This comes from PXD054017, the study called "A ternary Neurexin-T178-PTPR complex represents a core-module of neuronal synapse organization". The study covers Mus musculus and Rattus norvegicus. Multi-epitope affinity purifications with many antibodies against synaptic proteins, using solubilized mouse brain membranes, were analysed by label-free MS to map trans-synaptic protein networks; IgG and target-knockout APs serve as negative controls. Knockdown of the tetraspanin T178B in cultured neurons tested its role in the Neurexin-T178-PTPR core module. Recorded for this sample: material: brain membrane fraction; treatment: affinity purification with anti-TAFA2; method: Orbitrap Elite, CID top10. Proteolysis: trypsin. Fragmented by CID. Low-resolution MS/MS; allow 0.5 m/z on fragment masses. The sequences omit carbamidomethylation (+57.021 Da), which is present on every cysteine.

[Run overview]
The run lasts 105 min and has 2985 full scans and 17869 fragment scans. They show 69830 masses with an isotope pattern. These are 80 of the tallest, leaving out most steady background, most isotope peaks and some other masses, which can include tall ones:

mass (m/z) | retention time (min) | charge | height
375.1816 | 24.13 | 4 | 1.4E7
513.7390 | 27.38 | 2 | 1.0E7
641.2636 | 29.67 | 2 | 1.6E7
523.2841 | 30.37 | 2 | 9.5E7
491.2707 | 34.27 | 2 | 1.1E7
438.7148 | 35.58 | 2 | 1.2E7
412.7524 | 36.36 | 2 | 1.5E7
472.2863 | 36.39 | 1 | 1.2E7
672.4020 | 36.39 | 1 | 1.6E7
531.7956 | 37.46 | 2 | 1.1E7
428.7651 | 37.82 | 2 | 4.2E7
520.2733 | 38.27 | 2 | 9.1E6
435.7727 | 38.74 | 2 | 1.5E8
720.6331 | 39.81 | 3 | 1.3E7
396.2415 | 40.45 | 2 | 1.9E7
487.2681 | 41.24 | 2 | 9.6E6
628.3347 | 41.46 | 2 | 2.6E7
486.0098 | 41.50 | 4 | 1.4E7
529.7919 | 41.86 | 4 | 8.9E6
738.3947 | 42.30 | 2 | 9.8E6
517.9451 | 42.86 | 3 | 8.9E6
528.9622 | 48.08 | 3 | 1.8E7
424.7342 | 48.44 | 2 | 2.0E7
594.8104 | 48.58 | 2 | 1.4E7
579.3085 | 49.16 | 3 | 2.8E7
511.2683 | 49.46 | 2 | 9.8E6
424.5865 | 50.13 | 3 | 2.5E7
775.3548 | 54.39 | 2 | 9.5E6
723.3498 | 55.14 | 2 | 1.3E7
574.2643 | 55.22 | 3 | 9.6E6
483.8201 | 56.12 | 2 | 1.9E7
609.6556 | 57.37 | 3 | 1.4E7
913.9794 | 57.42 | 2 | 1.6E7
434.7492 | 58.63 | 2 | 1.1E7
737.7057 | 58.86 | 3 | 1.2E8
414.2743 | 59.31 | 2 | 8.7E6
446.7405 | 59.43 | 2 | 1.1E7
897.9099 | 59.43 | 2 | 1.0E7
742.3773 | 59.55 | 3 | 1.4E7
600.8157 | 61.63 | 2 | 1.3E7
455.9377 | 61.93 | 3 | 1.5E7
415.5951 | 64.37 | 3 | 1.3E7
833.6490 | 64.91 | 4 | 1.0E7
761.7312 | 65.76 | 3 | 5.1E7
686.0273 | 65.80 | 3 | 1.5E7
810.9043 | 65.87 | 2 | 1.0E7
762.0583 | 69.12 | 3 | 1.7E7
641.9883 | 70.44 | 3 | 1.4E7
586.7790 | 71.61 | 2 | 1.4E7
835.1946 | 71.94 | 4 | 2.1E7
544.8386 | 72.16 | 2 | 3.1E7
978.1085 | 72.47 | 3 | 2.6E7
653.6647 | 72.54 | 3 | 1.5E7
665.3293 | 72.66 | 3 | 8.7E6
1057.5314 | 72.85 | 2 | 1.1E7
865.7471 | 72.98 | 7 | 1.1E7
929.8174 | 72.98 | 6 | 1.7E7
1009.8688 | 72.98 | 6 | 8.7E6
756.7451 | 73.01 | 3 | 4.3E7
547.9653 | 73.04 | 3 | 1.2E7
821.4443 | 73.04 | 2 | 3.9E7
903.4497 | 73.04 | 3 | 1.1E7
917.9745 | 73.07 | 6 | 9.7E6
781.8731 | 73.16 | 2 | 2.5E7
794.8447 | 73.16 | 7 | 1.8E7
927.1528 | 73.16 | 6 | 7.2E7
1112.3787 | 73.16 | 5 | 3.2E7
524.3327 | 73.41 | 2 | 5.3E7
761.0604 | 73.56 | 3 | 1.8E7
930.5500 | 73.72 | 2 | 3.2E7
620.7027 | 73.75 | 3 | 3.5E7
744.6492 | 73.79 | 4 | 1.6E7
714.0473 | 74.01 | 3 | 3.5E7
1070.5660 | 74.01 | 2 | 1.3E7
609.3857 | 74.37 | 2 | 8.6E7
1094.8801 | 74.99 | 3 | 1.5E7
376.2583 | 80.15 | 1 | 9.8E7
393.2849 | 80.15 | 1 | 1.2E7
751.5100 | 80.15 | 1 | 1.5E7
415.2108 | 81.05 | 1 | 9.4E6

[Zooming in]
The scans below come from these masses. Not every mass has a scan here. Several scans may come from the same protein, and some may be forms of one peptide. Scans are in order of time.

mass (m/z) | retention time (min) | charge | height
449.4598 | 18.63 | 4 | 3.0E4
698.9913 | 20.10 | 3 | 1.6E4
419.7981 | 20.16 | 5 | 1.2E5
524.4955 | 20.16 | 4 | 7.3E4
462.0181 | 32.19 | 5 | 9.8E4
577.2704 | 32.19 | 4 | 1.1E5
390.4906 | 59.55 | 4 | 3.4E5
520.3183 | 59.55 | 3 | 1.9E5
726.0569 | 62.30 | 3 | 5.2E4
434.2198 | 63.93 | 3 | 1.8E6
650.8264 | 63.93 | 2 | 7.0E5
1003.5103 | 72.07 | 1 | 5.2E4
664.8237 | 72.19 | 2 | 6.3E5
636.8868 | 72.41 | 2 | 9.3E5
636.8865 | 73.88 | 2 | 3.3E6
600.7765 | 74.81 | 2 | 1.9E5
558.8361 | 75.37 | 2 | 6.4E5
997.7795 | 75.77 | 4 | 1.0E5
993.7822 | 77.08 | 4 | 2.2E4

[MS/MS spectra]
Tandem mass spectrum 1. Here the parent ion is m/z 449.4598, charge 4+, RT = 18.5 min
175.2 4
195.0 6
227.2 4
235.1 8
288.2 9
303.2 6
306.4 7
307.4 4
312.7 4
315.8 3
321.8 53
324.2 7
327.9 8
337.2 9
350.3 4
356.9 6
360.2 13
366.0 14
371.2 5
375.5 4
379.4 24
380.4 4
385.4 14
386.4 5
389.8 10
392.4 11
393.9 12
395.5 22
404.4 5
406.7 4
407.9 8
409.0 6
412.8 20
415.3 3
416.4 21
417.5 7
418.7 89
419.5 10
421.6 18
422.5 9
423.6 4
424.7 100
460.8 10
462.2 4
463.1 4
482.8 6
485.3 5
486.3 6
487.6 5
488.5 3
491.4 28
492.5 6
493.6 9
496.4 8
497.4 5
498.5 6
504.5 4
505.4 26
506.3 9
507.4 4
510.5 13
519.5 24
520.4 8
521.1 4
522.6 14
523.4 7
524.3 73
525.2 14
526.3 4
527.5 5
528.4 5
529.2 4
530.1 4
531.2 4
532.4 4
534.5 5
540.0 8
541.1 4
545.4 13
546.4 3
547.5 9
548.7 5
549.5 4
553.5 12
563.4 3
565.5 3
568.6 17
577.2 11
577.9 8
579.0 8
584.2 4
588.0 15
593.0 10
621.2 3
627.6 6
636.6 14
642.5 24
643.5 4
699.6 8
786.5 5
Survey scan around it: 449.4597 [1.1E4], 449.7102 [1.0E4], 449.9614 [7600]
Interpretation: HGEAEPHGGHSGPELQR
Posterior probability: 99%
Alternative assignments: none found
Ion assignments: 175.2 is y(1); 303.2 is y(2); 416.4 is y(3); 545.4 is y(4); 642.5 is y(5); 321.8 is y(5)(2+); 699.6 is y(6); 786.5 is y(7); 393.9 is y(7)(2+); 519.5 is y(10)(2+); 588.0 is y(11)(2+); 636.6 is y(12)(2+); 424.7 is y(12)(3+); 324.2 is b(3); 524.3 is b(5); 621.2 is b(6); 505.4 is b(10)(2+); 577.2 is b(12)(2+); 417.5 is y(3)+i; 525.2 is b(5)+i; 546.4 is y(4)+i; 643.5 is y(5)+i

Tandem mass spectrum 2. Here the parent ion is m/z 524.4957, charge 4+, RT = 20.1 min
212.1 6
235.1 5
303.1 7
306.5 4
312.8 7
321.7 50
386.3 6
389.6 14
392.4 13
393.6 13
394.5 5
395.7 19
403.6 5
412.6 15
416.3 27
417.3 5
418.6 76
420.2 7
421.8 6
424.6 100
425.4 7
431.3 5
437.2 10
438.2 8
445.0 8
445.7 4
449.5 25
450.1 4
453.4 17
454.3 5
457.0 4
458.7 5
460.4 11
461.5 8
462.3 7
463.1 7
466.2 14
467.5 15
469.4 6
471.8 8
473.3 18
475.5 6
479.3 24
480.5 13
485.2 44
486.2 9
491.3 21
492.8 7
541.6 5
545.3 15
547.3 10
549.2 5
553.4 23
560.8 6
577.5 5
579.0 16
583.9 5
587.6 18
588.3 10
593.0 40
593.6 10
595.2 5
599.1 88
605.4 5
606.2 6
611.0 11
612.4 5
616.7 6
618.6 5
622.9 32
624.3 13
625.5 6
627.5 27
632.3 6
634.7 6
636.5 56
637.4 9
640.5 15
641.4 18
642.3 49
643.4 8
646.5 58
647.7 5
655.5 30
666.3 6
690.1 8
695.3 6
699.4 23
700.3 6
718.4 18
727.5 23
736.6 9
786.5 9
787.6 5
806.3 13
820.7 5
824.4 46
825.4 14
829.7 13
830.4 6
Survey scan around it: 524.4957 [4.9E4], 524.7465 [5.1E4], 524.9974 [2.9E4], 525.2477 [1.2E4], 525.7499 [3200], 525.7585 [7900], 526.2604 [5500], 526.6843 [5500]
Compared with scan 1, the neutral mass is about 300.14 Da heavier. Recurring here: that scan's y(3), y(4), y(5), y(5)(2+), y(6), y(7), y(12)(2+) and y(12)(3+). Shifted by that mass, divided by the ion's charge: that scan's b(3) to 624.3 (b(7) here), b(5) to 824.4 (b(9) here), b(10)(2+) to 655.5 (b(14)(2+) here).
Interpretation: GTAAHGEAEPHGGHSGPELQR
Posterior probability: 99%
Alternative assignments: none found
Ion assignments: 303.1 is y(2); 416.3 is y(3); 545.3 is y(4); 642.3 is y(5); 321.7 is y(5)(2+); 699.4 is y(6); 786.5 is y(7); 636.5 is y(12)(2+); 424.6 is y(12)(3+); 736.6 is y(14)(2+); 829.7 is y(16)(2+); 599.1 is y(17)(3+); 622.9 is y(18)(3+); 624.3 is b(7); 695.3 is b(8); 824.4 is b(9); 655.5 is b(14)(2+); 420.2 is b(5)-18; 806.3 is b(9)-18; 646.5 is y(19)(3+) or b(14)-18(2+); 727.5 is b(16)(2+) or y(14)-18(2+); 417.3 is y(3)+i; 625.5 is b(7)+i; 643.4 is y(5)+i; 700.3 is y(6)+i; 787.6 is y(7)+i; 825.4 is b(9)+i

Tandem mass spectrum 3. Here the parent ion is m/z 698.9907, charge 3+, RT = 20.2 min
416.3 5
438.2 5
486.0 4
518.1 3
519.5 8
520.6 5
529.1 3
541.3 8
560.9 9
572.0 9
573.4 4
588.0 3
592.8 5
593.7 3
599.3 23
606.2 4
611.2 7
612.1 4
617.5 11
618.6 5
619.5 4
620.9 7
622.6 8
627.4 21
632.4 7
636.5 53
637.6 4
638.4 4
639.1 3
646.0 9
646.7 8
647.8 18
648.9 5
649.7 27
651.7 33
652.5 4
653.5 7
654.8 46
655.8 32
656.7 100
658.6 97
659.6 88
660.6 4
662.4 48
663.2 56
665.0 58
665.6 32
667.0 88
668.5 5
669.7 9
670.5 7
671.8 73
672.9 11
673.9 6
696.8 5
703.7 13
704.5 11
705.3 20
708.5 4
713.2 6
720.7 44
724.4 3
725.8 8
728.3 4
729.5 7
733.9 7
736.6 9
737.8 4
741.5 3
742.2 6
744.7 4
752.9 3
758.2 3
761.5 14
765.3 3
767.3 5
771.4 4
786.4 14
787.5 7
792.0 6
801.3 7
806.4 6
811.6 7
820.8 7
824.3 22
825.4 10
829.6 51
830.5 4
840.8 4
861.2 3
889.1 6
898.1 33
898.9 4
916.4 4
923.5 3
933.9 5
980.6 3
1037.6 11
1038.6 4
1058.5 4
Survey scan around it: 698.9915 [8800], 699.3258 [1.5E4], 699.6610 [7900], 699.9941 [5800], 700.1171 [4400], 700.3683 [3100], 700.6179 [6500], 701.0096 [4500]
The same neutral mass as scan 2, at another charge and at about the same time. Recurring here: that scan's b(9), y(3), y(7), y(12)(2+), y(14)(2+), y(16)(2+) and y(17)(3+).
Interpretation: GTAAHGEAEPHGGHSGPELQR
Posterior probability: 98%
Alternative assignments: none found
Ion assignments: 416.3 is y(3); 786.4 is y(7); 923.5 is y(8); 980.6 is y(9); 1037.6 is y(10); 636.5 is y(12)(2+); 736.6 is y(14)(2+); 829.6 is y(16)(2+); 898.1 is y(17)(2+); 599.3 is y(17)(3+); 438.2 is b(5); 824.3 is b(9); 1058.5 is b(11); 560.9 is b(18)(3+); 627.4 is y(12)-18(2+); 787.5 is y(7)+i; 825.4 is b(9)+i; 1038.6 is y(10)+i

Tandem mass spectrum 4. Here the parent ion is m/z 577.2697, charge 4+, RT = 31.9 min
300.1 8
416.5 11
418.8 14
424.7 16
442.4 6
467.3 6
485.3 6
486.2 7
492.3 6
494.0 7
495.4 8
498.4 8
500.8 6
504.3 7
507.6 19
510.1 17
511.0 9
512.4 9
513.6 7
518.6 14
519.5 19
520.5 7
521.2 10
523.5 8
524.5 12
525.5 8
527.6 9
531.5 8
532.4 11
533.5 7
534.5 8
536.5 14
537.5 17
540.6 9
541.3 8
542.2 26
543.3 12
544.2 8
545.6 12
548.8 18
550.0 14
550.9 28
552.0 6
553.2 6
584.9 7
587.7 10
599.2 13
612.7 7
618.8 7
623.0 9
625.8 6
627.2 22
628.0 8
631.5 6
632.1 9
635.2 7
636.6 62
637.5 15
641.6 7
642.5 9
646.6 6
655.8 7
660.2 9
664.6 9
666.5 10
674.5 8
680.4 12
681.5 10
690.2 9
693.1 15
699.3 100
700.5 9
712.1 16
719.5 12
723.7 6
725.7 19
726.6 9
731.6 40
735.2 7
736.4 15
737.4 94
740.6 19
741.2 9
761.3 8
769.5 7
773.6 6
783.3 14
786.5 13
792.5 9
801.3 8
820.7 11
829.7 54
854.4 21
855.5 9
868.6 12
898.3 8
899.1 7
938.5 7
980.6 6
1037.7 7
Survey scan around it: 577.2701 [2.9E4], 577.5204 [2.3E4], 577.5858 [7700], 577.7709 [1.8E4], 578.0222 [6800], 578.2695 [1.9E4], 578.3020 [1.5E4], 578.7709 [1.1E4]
Against scan 2, the neutral mass is about 211.10 Da heavier. The peaks in common include that scan's y(3), y(5), y(6), y(7), y(12)(2+), y(14)(2+) and y(16)(2+).
Interpretation: PNGTAAHGEAEPHGGHSGPELQR
Posterior probability: 99%
Alternative assignments: none found
Ion assignments: 416.5 is y(3); 642.5 is y(5); 699.3 is y(6); 786.5 is y(7); 980.6 is y(9); 1037.7 is y(10); 587.7 is y(11)(2+); 636.6 is y(12)(2+); 736.4 is y(14)(2+); 829.7 is y(16)(2+); 898.3 is y(17)(2+); 737.4 is y(22)(3+); 512.4 is b(6); 518.6 is b(11)(2+)

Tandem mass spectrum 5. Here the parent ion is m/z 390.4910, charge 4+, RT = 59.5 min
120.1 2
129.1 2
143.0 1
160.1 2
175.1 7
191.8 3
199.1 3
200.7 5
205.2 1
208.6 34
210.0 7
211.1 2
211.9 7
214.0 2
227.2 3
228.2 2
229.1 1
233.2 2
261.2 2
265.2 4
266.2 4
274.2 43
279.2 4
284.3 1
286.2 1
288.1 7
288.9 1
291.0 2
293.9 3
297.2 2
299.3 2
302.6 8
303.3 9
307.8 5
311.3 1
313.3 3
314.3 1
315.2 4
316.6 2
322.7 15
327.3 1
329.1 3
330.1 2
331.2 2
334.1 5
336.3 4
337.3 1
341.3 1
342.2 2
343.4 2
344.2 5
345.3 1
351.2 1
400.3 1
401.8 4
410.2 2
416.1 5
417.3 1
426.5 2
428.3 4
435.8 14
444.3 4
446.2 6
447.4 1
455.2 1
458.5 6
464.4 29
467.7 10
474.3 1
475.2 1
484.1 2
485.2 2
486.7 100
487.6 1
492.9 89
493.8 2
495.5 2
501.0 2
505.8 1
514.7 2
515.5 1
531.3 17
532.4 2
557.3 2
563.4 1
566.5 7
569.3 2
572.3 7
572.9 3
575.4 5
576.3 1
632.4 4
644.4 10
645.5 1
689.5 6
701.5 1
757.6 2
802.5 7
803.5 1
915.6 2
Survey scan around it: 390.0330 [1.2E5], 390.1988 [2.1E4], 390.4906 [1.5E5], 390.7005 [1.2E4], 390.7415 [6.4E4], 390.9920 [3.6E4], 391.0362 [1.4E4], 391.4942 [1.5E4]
Interpretation: TGRIFGGLILDIKR
Posterior probability: 50%
Alternative assignments: TGRLFGGLILDIKR - 50%
I/L variants: identical fragment masses.
Ion assignments (first sequence): 175.1 is y(1); 303.3 is y(2); 208.6 is y(3)(2+); 531.3 is y(4); 644.4 is y(5); 322.7 is y(5)(2+); 435.8 is y(7)(2+); 464.4 is y(8)(2+); 492.9 is y(9)(2+); 566.5 is y(10)(2+); 467.7 is y(12)(3+); 486.7 is y(13)(3+); 315.2 is b(3); 428.3 is b(4); 575.4 is b(5); 632.4 is b(6); 689.5 is b(7); 802.5 is b(8); 401.8 is b(8)(2+); 458.5 is b(9)(2+); 120.1 is immonium F; 532.4 is y(4)+i; 576.3 is b(5)+i; 645.5 is y(5)+i; 803.5 is b(8)+i

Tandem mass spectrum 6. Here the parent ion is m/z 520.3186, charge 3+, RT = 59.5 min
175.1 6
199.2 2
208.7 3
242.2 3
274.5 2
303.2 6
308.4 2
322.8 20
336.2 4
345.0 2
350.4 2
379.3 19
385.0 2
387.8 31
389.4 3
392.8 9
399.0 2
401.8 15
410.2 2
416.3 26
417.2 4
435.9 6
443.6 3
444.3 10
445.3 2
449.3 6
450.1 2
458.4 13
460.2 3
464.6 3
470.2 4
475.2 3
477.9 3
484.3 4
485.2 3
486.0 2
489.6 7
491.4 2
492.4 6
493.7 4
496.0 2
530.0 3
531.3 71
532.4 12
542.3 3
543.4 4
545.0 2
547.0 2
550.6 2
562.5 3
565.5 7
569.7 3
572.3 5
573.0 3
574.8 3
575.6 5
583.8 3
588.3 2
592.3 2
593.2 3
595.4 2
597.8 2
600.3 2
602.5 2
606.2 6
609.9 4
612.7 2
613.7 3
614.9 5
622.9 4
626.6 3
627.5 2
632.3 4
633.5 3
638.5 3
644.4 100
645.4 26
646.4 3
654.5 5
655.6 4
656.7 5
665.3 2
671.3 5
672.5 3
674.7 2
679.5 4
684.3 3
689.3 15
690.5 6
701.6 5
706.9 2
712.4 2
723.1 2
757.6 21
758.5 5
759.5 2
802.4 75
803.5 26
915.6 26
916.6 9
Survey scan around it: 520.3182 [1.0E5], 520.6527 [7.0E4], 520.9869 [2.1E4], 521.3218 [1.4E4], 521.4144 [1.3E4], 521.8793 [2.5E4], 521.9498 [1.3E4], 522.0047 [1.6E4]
Interpretation: TGRIFGGLILDIKR
Posterior probability: 50%
Alternative assignments: TGRLFGGLILDIKR - 50%
I/L variants: identical fragment masses.
Ion assignments (first sequence): 175.1 is y(1); 303.2 is y(2); 416.3 is y(3); 531.3 is y(4); 644.4 is y(5); 322.8 is y(5)(2+); 757.6 is y(6); 379.3 is y(6)(2+); 632.3 is b(6); 689.3 is b(7); 802.4 is b(8); 401.8 is b(8)(2+); 915.6 is b(9); 458.4 is b(9)(2+); 392.8 is b(8)-18(2+); 417.2 is y(3)+i; 532.4 is y(4)+i; 645.4 is y(5)+i; 690.5 is b(7)+i; 758.5 is y(6)+i; 803.5 is b(8)+i; 916.6 is b(9)+i

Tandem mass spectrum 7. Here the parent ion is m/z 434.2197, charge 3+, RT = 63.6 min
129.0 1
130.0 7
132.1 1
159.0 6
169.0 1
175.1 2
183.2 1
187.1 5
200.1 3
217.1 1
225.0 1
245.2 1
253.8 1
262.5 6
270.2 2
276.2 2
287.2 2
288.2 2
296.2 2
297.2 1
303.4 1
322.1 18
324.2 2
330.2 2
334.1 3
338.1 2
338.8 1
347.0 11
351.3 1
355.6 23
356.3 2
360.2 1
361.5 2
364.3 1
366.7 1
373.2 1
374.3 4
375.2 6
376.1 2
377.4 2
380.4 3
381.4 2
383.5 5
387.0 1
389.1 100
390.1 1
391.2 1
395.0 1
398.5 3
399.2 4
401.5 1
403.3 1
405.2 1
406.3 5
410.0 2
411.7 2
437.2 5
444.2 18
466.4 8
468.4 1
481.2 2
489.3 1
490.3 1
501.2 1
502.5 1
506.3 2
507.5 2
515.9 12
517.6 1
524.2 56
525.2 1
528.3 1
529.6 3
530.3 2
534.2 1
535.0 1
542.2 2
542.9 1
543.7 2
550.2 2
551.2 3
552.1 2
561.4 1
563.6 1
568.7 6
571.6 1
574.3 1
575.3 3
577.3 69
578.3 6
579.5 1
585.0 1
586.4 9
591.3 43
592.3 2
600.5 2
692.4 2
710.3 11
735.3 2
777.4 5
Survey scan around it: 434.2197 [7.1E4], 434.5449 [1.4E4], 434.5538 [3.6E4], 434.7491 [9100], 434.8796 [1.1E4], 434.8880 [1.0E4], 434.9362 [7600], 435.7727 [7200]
Interpretation: KAPFFWSDFR
Posterior probability: 99%
Alternative assignments: none found
Ion assignments: 322.1 is y(2); 437.2 is y(3); 524.2 is y(4); 710.3 is y(5); 355.6 is y(5)(2+); 551.2 is y(8)(2+); 200.1 is b(2); 444.2 is b(4); 591.3 is b(5); 296.2 is b(5)(2+); 777.4 is b(6); 389.1 is b(6)(2+); 506.3 is y(4)-18; 347.0 is y(5)-18(2+) or y(5)-17(2+); 159.0 is immonium W; 525.2 is y(4)+i; 592.3 is b(5)+i

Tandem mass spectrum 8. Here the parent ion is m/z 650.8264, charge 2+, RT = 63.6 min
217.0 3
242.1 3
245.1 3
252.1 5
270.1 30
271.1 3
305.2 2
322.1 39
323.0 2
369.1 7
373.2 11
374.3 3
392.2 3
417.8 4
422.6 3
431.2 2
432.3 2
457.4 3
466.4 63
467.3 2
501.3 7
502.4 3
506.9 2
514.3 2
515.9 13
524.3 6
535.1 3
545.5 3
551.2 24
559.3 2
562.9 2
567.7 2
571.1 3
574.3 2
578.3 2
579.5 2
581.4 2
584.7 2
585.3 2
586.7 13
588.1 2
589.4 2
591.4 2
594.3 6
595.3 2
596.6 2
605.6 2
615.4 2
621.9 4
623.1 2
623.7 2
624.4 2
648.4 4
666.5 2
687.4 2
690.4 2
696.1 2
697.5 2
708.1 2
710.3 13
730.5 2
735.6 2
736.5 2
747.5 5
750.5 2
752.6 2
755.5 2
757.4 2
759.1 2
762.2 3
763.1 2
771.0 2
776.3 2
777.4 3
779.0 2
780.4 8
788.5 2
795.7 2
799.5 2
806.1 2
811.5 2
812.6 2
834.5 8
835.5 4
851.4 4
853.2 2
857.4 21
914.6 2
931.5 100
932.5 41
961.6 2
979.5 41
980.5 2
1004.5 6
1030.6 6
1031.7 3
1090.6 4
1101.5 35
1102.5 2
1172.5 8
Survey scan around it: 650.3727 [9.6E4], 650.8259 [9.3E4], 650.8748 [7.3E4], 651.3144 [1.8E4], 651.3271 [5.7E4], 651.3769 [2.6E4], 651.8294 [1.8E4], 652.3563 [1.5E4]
Same neutral mass as scan 7, in a different charge state and at about the same time. The peaks in common include scan 7's b(6), y(2), y(4), y(5) and y(8)(2+).
Interpretation: KAPFFWSDFR
Posterior probability: 99%
Alternative assignments: none found
Ion assignments: 322.1 is y(2); 524.3 is y(4); 710.3 is y(5); 857.4 is y(6); 1004.5 is y(7); 1101.5 is y(8); 551.2 is y(8)(2+); 1172.5 is y(9); 586.7 is y(9)(2+); 777.4 is b(6); 979.5 is b(8); 305.2 is y(2)-17; 574.3 is b(5)-17; 980.5 is b(8)+i; 1102.5 is y(8)+i

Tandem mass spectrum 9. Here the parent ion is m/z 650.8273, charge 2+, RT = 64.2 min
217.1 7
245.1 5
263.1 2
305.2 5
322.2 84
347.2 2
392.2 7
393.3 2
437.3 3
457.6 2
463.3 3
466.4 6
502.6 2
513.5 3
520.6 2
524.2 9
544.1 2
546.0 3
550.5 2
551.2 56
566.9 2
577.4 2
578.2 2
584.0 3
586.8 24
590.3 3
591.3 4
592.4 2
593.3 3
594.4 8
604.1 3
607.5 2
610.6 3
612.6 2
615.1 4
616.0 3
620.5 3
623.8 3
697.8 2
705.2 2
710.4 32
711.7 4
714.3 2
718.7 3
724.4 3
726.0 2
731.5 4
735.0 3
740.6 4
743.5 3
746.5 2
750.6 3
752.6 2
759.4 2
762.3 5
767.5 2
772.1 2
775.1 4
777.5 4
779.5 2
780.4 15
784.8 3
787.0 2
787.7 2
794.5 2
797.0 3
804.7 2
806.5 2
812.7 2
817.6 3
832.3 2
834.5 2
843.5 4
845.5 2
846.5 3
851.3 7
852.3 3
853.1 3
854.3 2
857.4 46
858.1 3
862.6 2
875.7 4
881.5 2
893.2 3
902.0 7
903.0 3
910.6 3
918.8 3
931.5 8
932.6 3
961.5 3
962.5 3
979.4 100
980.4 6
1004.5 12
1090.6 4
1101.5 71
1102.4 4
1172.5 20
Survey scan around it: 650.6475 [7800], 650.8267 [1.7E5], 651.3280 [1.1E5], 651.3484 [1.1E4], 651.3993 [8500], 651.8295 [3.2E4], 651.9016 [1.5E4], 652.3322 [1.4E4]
The same precursor as scan 8. Shared peaks include scan 8's y(4), y(5), y(6), y(7), y(8), y(8)(2+), y(9) and y(9)(2+).
Interpretation: KAPFFWSDFR
Posterior probability: 99%
Alternative assignments: none found
Ion assignments: 322.2 is y(2); 437.3 is y(3); 524.2 is y(4); 710.4 is y(5); 857.4 is y(6); 1004.5 is y(7); 1101.5 is y(8); 551.2 is y(8)(2+); 1172.5 is y(9); 586.8 is y(9)(2+); 591.3 is b(5); 777.5 is b(6); 979.4 is b(8); 759.4 is b(6)-18; 961.5 is b(8)-18; 980.4 is b(8)+i; 1102.4 is y(8)+i

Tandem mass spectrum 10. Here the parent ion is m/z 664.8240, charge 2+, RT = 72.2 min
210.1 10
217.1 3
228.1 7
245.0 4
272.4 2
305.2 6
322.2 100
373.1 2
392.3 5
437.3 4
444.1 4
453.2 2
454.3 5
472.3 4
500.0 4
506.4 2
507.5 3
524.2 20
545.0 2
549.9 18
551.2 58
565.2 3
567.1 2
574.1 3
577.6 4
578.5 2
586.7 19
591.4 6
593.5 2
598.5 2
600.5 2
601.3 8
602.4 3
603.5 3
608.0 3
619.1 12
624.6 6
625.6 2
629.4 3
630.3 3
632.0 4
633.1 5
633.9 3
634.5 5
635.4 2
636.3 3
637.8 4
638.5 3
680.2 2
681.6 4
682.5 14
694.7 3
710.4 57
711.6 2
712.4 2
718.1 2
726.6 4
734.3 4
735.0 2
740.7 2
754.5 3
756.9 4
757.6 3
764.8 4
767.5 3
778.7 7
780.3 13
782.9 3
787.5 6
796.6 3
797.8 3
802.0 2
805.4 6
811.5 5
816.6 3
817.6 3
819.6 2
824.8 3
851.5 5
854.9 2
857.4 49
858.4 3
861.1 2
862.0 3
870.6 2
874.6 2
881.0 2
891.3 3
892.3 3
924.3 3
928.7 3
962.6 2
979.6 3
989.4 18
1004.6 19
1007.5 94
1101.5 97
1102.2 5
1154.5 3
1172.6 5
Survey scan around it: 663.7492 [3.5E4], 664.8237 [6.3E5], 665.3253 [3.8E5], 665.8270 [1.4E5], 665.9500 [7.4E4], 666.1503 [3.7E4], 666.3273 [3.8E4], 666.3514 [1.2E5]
Compared with scan 9, the neutral mass is about 27.99 Da heavier. Recurring here: that scan's y(4), y(5), y(6), y(7), y(8), y(8)(2+), y(9) and y(9)(2+). Shifted by that mass: scan 9's b(6) to 805.4, b(8) to 1007.5.
Interpretation: (+27.99)-KAPFFWSDFR
Posterior probability: 80%
Alternative assignments: K(+27.99)APFFWSDFR - 10%
The fragments leave the site open.
Ion assignments (first sequence): 322.2 is y(2); 437.3 is y(3); 524.2 is y(4); 710.4 is y(5); 857.4 is y(6); 1004.6 is y(7); 1101.5 is y(8); 551.2 is y(8)(2+); 1172.6 is y(9); 586.7 is y(9)(2+); 228.1 is b(2); 805.4 is b(6); 1007.5 is b(8); 210.1 is b(2)-18; 454.3 is b(4)-18; 601.3 is b(5)-18; 989.4 is b(8)-18; 602.4 is b(5)-18+i; 858.4 is y(6)+i

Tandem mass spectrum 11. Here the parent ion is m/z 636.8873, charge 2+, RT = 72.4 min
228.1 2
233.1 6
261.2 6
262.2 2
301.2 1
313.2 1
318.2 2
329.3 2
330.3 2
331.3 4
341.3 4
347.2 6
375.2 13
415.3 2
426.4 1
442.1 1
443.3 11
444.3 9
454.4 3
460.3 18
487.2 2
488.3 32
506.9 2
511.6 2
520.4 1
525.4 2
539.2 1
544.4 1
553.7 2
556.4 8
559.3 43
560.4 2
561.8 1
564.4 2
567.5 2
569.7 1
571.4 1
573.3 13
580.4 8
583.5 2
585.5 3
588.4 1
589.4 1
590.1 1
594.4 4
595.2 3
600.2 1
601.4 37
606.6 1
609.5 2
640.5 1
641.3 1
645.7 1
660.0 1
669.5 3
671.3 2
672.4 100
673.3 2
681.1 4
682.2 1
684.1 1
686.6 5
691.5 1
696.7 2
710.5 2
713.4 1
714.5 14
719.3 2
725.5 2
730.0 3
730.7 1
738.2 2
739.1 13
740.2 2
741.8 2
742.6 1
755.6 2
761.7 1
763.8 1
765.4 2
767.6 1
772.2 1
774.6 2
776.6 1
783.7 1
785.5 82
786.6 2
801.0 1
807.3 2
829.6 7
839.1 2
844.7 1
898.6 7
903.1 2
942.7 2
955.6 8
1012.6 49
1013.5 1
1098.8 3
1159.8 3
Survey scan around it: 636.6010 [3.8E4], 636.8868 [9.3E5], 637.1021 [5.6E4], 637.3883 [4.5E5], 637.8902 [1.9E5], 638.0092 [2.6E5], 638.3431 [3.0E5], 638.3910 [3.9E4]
Interpretation: IFGGLILDIK(+27.99)R
Posterior probability: 45%
Alternative assignments: LFGGLILDIK(+27.99)R - 45%
I/L variants: identical fragment masses.
Ion assignments (first sequence): 331.3 is y(2); 559.3 is y(4); 672.4 is y(5); 785.5 is y(6); 898.6 is y(7); 955.6 is y(8); 1012.6 is y(9); 1159.8 is y(10); 580.4 is y(10)(2+); 261.2 is b(2); 318.2 is b(3); 375.2 is b(4); 488.3 is b(5); 601.4 is b(6); 714.5 is b(7); 829.6 is b(8); 942.7 is b(9); 1098.8 is b(10); 233.1 is a(2); 347.2 is a(4); 460.3 is a(5); 573.3 is a(6); 686.6 is a(7); 560.4 is y(4)+i; 673.3 is y(5)+i; 786.6 is y(6)+i; 1013.5 is y(9)+i

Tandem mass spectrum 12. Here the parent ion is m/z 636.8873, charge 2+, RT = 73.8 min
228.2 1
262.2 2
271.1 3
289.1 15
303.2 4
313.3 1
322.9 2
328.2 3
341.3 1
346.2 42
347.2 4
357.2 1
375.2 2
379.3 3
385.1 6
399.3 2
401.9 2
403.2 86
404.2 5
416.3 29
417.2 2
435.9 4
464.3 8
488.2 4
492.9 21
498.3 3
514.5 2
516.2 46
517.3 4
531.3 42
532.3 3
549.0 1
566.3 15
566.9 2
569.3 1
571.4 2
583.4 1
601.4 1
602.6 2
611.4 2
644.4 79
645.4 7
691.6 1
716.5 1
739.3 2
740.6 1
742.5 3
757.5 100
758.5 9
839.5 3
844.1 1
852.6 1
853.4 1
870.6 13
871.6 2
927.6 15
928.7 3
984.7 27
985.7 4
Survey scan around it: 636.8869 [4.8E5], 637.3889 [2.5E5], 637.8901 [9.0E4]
Interpretation: (+27.99)-IFGGLILDIKR
Posterior probability: 45%
Alternative assignments: (+27.99)-LFGGLILDIKR - 45%
I/L variants: identical fragment masses.
Ion assignments (first sequence): 303.2 is y(2); 416.3 is y(3); 531.3 is y(4); 644.4 is y(5); 757.5 is y(6); 379.3 is y(6)(2+); 870.6 is y(7); 435.9 is y(7)(2+); 927.6 is y(8); 464.3 is y(8)(2+); 984.7 is y(9); 492.9 is y(9)(2+); 566.3 is y(10)(2+); 289.1 is b(2); 346.2 is b(3); 403.2 is b(4); 516.2 is b(5); 742.5 is b(7); 271.1 is b(2)-18; 328.2 is b(3)-18; 385.1 is b(4)-18; 498.3 is b(5)-18; 839.5 is b(8)-18; 488.2 is a(5); 404.2 is b(4)+i; 417.2 is y(3)+i; 517.3 is b(5)+i; 532.3 is y(4)+i; 645.4 is y(5)+i; 758.5 is y(6)+i; 871.6 is y(7)+i; 928.7 is y(8)+i; 985.7 is y(9)+i

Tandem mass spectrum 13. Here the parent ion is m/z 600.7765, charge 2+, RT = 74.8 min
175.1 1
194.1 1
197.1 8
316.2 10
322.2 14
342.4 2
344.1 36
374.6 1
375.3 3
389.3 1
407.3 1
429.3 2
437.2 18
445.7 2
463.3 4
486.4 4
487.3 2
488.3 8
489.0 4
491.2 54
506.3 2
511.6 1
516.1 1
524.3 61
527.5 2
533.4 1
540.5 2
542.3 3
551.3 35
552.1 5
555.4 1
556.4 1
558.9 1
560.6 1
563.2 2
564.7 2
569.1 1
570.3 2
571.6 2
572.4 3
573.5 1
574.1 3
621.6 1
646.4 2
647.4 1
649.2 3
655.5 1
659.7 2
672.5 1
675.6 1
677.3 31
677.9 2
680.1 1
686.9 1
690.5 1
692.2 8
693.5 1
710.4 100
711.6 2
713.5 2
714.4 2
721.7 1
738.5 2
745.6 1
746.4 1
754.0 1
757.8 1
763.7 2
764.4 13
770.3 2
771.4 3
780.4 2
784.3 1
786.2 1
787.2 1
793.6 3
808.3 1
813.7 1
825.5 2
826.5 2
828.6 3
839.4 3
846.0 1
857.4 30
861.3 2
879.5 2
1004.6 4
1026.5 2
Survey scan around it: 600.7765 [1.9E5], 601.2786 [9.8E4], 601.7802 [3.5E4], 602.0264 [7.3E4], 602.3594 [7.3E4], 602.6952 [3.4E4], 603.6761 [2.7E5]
Against scan 7, this peptide measures about 100.10 Da lighter. Recurring here: scan 7's y(2), y(3), y(4), y(5) and y(8)(2+). Moved by the same mass: that scan's b(4) to 344.1 (b(3) here), b(5) to 491.2 (b(4) here), b(6) to 677.3 (b(5) here).
Interpretation: (+27.99)-APFFWSDFR
Posterior probability: 90%
Alternative assignments: none found
Ion assignments: 322.2 is y(2); 437.2 is y(3); 524.3 is y(4); 710.4 is y(5); 857.4 is y(6); 429.3 is y(6)(2+); 1004.6 is y(7); 551.3 is y(8)(2+); 197.1 is b(2); 344.1 is b(3); 491.2 is b(4); 677.3 is b(5); 764.4 is b(6); 879.5 is b(7); 1026.5 is b(8); 692.2 is y(5)-18; 839.4 is y(6)-18; 542.3 is y(8)-18(2+); 316.2 is a(3); 463.3 is a(4); 711.6 is y(5)+i

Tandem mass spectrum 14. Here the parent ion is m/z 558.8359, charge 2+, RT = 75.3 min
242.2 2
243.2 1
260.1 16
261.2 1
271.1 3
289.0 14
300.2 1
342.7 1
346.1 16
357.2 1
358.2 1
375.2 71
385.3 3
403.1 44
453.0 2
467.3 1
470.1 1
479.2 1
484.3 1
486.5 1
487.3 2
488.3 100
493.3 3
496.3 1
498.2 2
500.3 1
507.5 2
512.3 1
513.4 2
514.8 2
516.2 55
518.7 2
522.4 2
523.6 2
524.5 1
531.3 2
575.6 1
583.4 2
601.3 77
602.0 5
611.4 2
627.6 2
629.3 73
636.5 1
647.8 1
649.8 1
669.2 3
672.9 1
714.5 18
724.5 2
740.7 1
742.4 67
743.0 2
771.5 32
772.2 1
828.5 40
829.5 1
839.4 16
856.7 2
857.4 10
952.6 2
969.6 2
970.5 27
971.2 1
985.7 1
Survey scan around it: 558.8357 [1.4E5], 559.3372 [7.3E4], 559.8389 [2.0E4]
Interpretation: (+27.99)-IFGGLILDIK
Posterior probability: 45%
Alternative assignments: (+27.99)-LFGGLILDIK - 45%
I/L variants: identical fragment masses.
Ion assignments (first sequence): 260.1 is y(2); 375.2 is y(3); 488.3 is y(4); 601.3 is y(5); 714.5 is y(6); 771.5 is y(7); 828.5 is y(8); 289.0 is b(2); 346.1 is b(3); 403.1 is b(4); 516.2 is b(5); 629.3 is b(6); 742.4 is b(7); 857.4 is b(8); 970.5 is b(9); 583.4 is y(5)-18; 271.1 is b(2)-18; 385.3 is b(4)-18; 498.2 is b(5)-18; 611.4 is b(6)-18; 839.4 is b(8)-18; 952.6 is b(9)-18; 829.5 is y(8)+i

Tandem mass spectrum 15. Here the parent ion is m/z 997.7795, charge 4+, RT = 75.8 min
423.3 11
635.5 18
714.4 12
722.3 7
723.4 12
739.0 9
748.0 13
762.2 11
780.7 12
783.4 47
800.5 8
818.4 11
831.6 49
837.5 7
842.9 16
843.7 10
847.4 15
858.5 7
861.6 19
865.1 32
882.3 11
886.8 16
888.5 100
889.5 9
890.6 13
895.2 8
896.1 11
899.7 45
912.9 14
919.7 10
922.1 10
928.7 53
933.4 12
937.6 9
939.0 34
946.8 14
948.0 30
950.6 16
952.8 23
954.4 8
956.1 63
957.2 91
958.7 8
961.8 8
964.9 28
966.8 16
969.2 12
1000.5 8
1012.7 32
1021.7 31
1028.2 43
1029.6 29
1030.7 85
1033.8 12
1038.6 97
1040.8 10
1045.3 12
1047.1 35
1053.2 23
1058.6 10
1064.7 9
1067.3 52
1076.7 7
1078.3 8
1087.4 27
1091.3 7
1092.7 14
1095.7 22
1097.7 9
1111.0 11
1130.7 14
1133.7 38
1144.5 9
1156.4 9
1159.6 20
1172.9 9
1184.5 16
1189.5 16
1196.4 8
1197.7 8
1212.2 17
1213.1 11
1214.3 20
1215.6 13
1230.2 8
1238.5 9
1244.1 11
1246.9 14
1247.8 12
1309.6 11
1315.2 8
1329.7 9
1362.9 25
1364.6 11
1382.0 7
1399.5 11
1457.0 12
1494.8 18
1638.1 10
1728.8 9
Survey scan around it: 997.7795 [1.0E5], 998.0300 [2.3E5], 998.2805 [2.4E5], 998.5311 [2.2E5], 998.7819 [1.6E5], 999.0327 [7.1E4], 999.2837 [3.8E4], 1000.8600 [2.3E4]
Interpretation: ISAIESLFGASM(+15.99)TGIAYSLFGGQPLTILGSTGPVLVFEK
Posterior probability: 90%
Alternative assignments: none found
Ion assignments: 423.3 is y(3); 635.5 is y(5); 831.6 is y(7); 888.5 is y(8); 1133.7 is y(11); 1246.9 is y(12); 928.7 is y(18)(2+); 957.2 is y(19)(2+); 1030.7 is y(20)(2+); 1087.4 is y(21)(2+); 1130.7 is y(22)(2+); 1212.2 is y(23)(2+); 1638.1 is y(32)(2+); 714.4 is b(7); 861.6 is b(8); 1494.8 is b(15); 1728.8 is b(17); 865.1 is b(17)(2+); 1038.6 is b(20)(2+); 1067.3 is b(21)(2+); 1095.7 is b(22)(2+); 1159.6 is b(23)(2+); 1315.2 is b(26)(2+); 956.1 is b(19)-18(2+); 1029.6 is b(20)-18(2+); 1362.9 is b(27)-18(2+); 1457.0 is y(28)(2+) or b(29)(2+); 889.5 is y(8)+i

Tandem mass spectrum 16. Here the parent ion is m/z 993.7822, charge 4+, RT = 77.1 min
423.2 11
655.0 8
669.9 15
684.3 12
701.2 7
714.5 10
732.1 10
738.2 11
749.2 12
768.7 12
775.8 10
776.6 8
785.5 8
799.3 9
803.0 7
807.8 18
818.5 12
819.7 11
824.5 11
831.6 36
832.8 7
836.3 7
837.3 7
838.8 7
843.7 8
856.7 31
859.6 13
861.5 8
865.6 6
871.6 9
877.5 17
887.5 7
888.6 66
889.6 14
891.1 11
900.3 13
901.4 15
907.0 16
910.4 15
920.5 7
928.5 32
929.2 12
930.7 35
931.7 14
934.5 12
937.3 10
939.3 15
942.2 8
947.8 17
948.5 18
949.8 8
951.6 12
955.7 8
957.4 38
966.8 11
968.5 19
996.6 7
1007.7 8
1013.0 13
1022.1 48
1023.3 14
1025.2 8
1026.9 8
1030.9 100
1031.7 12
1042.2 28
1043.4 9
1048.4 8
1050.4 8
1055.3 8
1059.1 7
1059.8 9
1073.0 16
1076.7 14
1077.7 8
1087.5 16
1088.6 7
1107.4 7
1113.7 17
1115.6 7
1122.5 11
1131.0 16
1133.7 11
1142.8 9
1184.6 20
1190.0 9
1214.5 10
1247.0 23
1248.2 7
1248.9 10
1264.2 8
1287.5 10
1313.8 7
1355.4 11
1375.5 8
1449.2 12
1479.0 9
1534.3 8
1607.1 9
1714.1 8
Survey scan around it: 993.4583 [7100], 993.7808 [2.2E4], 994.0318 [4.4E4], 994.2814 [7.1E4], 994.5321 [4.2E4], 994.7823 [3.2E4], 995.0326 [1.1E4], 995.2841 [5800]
Compared with scan 15, the neutral mass is about 15.99 Da lighter. The peaks in common include that scan's b(7), b(8), y(3), y(7), y(8), y(11), y(18)(2+) and y(22)(2+). Shifted by that mass, divided by the ion's charge: that scan's b(15) to 1479.0, b(21)(2+) to 1059.1.
Interpretation: ISAIESLFGASMTGIAYSLFGGQPLTILGSTGPVLVFEK
Posterior probability: 90%
Alternative assignments: none found
Ion assignments: 423.2 is y(3); 831.6 is y(7); 888.6 is y(8); 1133.7 is y(11); 836.3 is y(16)(2+); 928.5 is y(18)(2+); 1131.0 is y(22)(2+); 714.5 is b(7); 861.5 is b(8); 1479.0 is b(15); 1059.1 is b(21)(2+); 871.6 is y(8)-17; 1115.6 is y(11)-18; 843.7 is b(8)-18; 1142.8 is b(23)-18(2+); 957.4 is y(19)(2+) or b(19)(2+); 1030.9 is y(20)(2+) or b(20)(2+); 1076.7 is y(10) or b(11); 1087.5 is y(21)(2+) or b(22)(2+); 1449.2 is y(28)(2+) or b(29)(2+); 832.8 is y(7)+i; 889.6 is y(8)+i

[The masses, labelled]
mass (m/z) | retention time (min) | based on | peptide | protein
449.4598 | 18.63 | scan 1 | HGEAEPHGGHSGPELQR | Slc4a10
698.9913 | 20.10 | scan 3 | GTAAHGEAEPHGGHSGPELQR | Slc4a10
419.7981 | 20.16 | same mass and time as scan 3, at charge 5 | GTAAHGEAEPHGGHSGPELQR | Slc4a10
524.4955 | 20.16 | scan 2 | GTAAHGEAEPHGGHSGPELQR | Slc4a10
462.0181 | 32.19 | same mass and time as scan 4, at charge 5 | PNGTAAHGEAEPHGGHSGPELQR | Slc4a10
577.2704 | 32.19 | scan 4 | PNGTAAHGEAEPHGGHSGPELQR | Slc4a10
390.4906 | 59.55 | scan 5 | TGRIFGGLILDIKR (I or L uncertain) | Slc4a10 (or a close relative)
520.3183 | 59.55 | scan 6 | TGRIFGGLILDIKR (I or L uncertain) | Slc4a10 (or a close relative)
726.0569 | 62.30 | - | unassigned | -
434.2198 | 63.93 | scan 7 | KAPFFWSDFR | Slc4a10
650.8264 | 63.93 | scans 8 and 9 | KAPFFWSDFR | Slc4a10
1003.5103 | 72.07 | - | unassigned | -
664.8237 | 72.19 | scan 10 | (+27.99)-KAPFFWSDFR (site uncertain) | Slc4a10
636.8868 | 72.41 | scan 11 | IFGGLILDIK(+27.99)R (I or L uncertain) | Slc4a10 (or a close relative)
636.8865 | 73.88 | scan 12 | (+27.99)-IFGGLILDIKR (I or L uncertain) | Slc4a10 (or a close relative)
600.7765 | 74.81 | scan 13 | (+27.99)-APFFWSDFR | Slc4a10
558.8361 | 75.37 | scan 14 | (+27.99)-IFGGLILDIK (I or L uncertain) | Slc4a10 (or a close relative)
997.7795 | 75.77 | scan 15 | ISAIESLFGASM(+15.99)TGIAYSLFGGQPLTILGSTGPVLVFEK | Slc4a10
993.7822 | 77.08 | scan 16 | ISAIESLFGASMTGIAYSLFGGQPLTILGSTGPVLVFEK | Slc4a10

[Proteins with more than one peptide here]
- Scans 1, 2, 3, 4, 5, 6, 7, 8, 9, 10, 11, 12, 13, 14, 15 and 16: 9 peptides of Sodium-driven chloride bicarbonate exchanger (Slc4a10, Q5DTL9). These scans cover residues 456-502 and 539-577 of its 1118 residues. 3 of the peptides could also come from a close relative.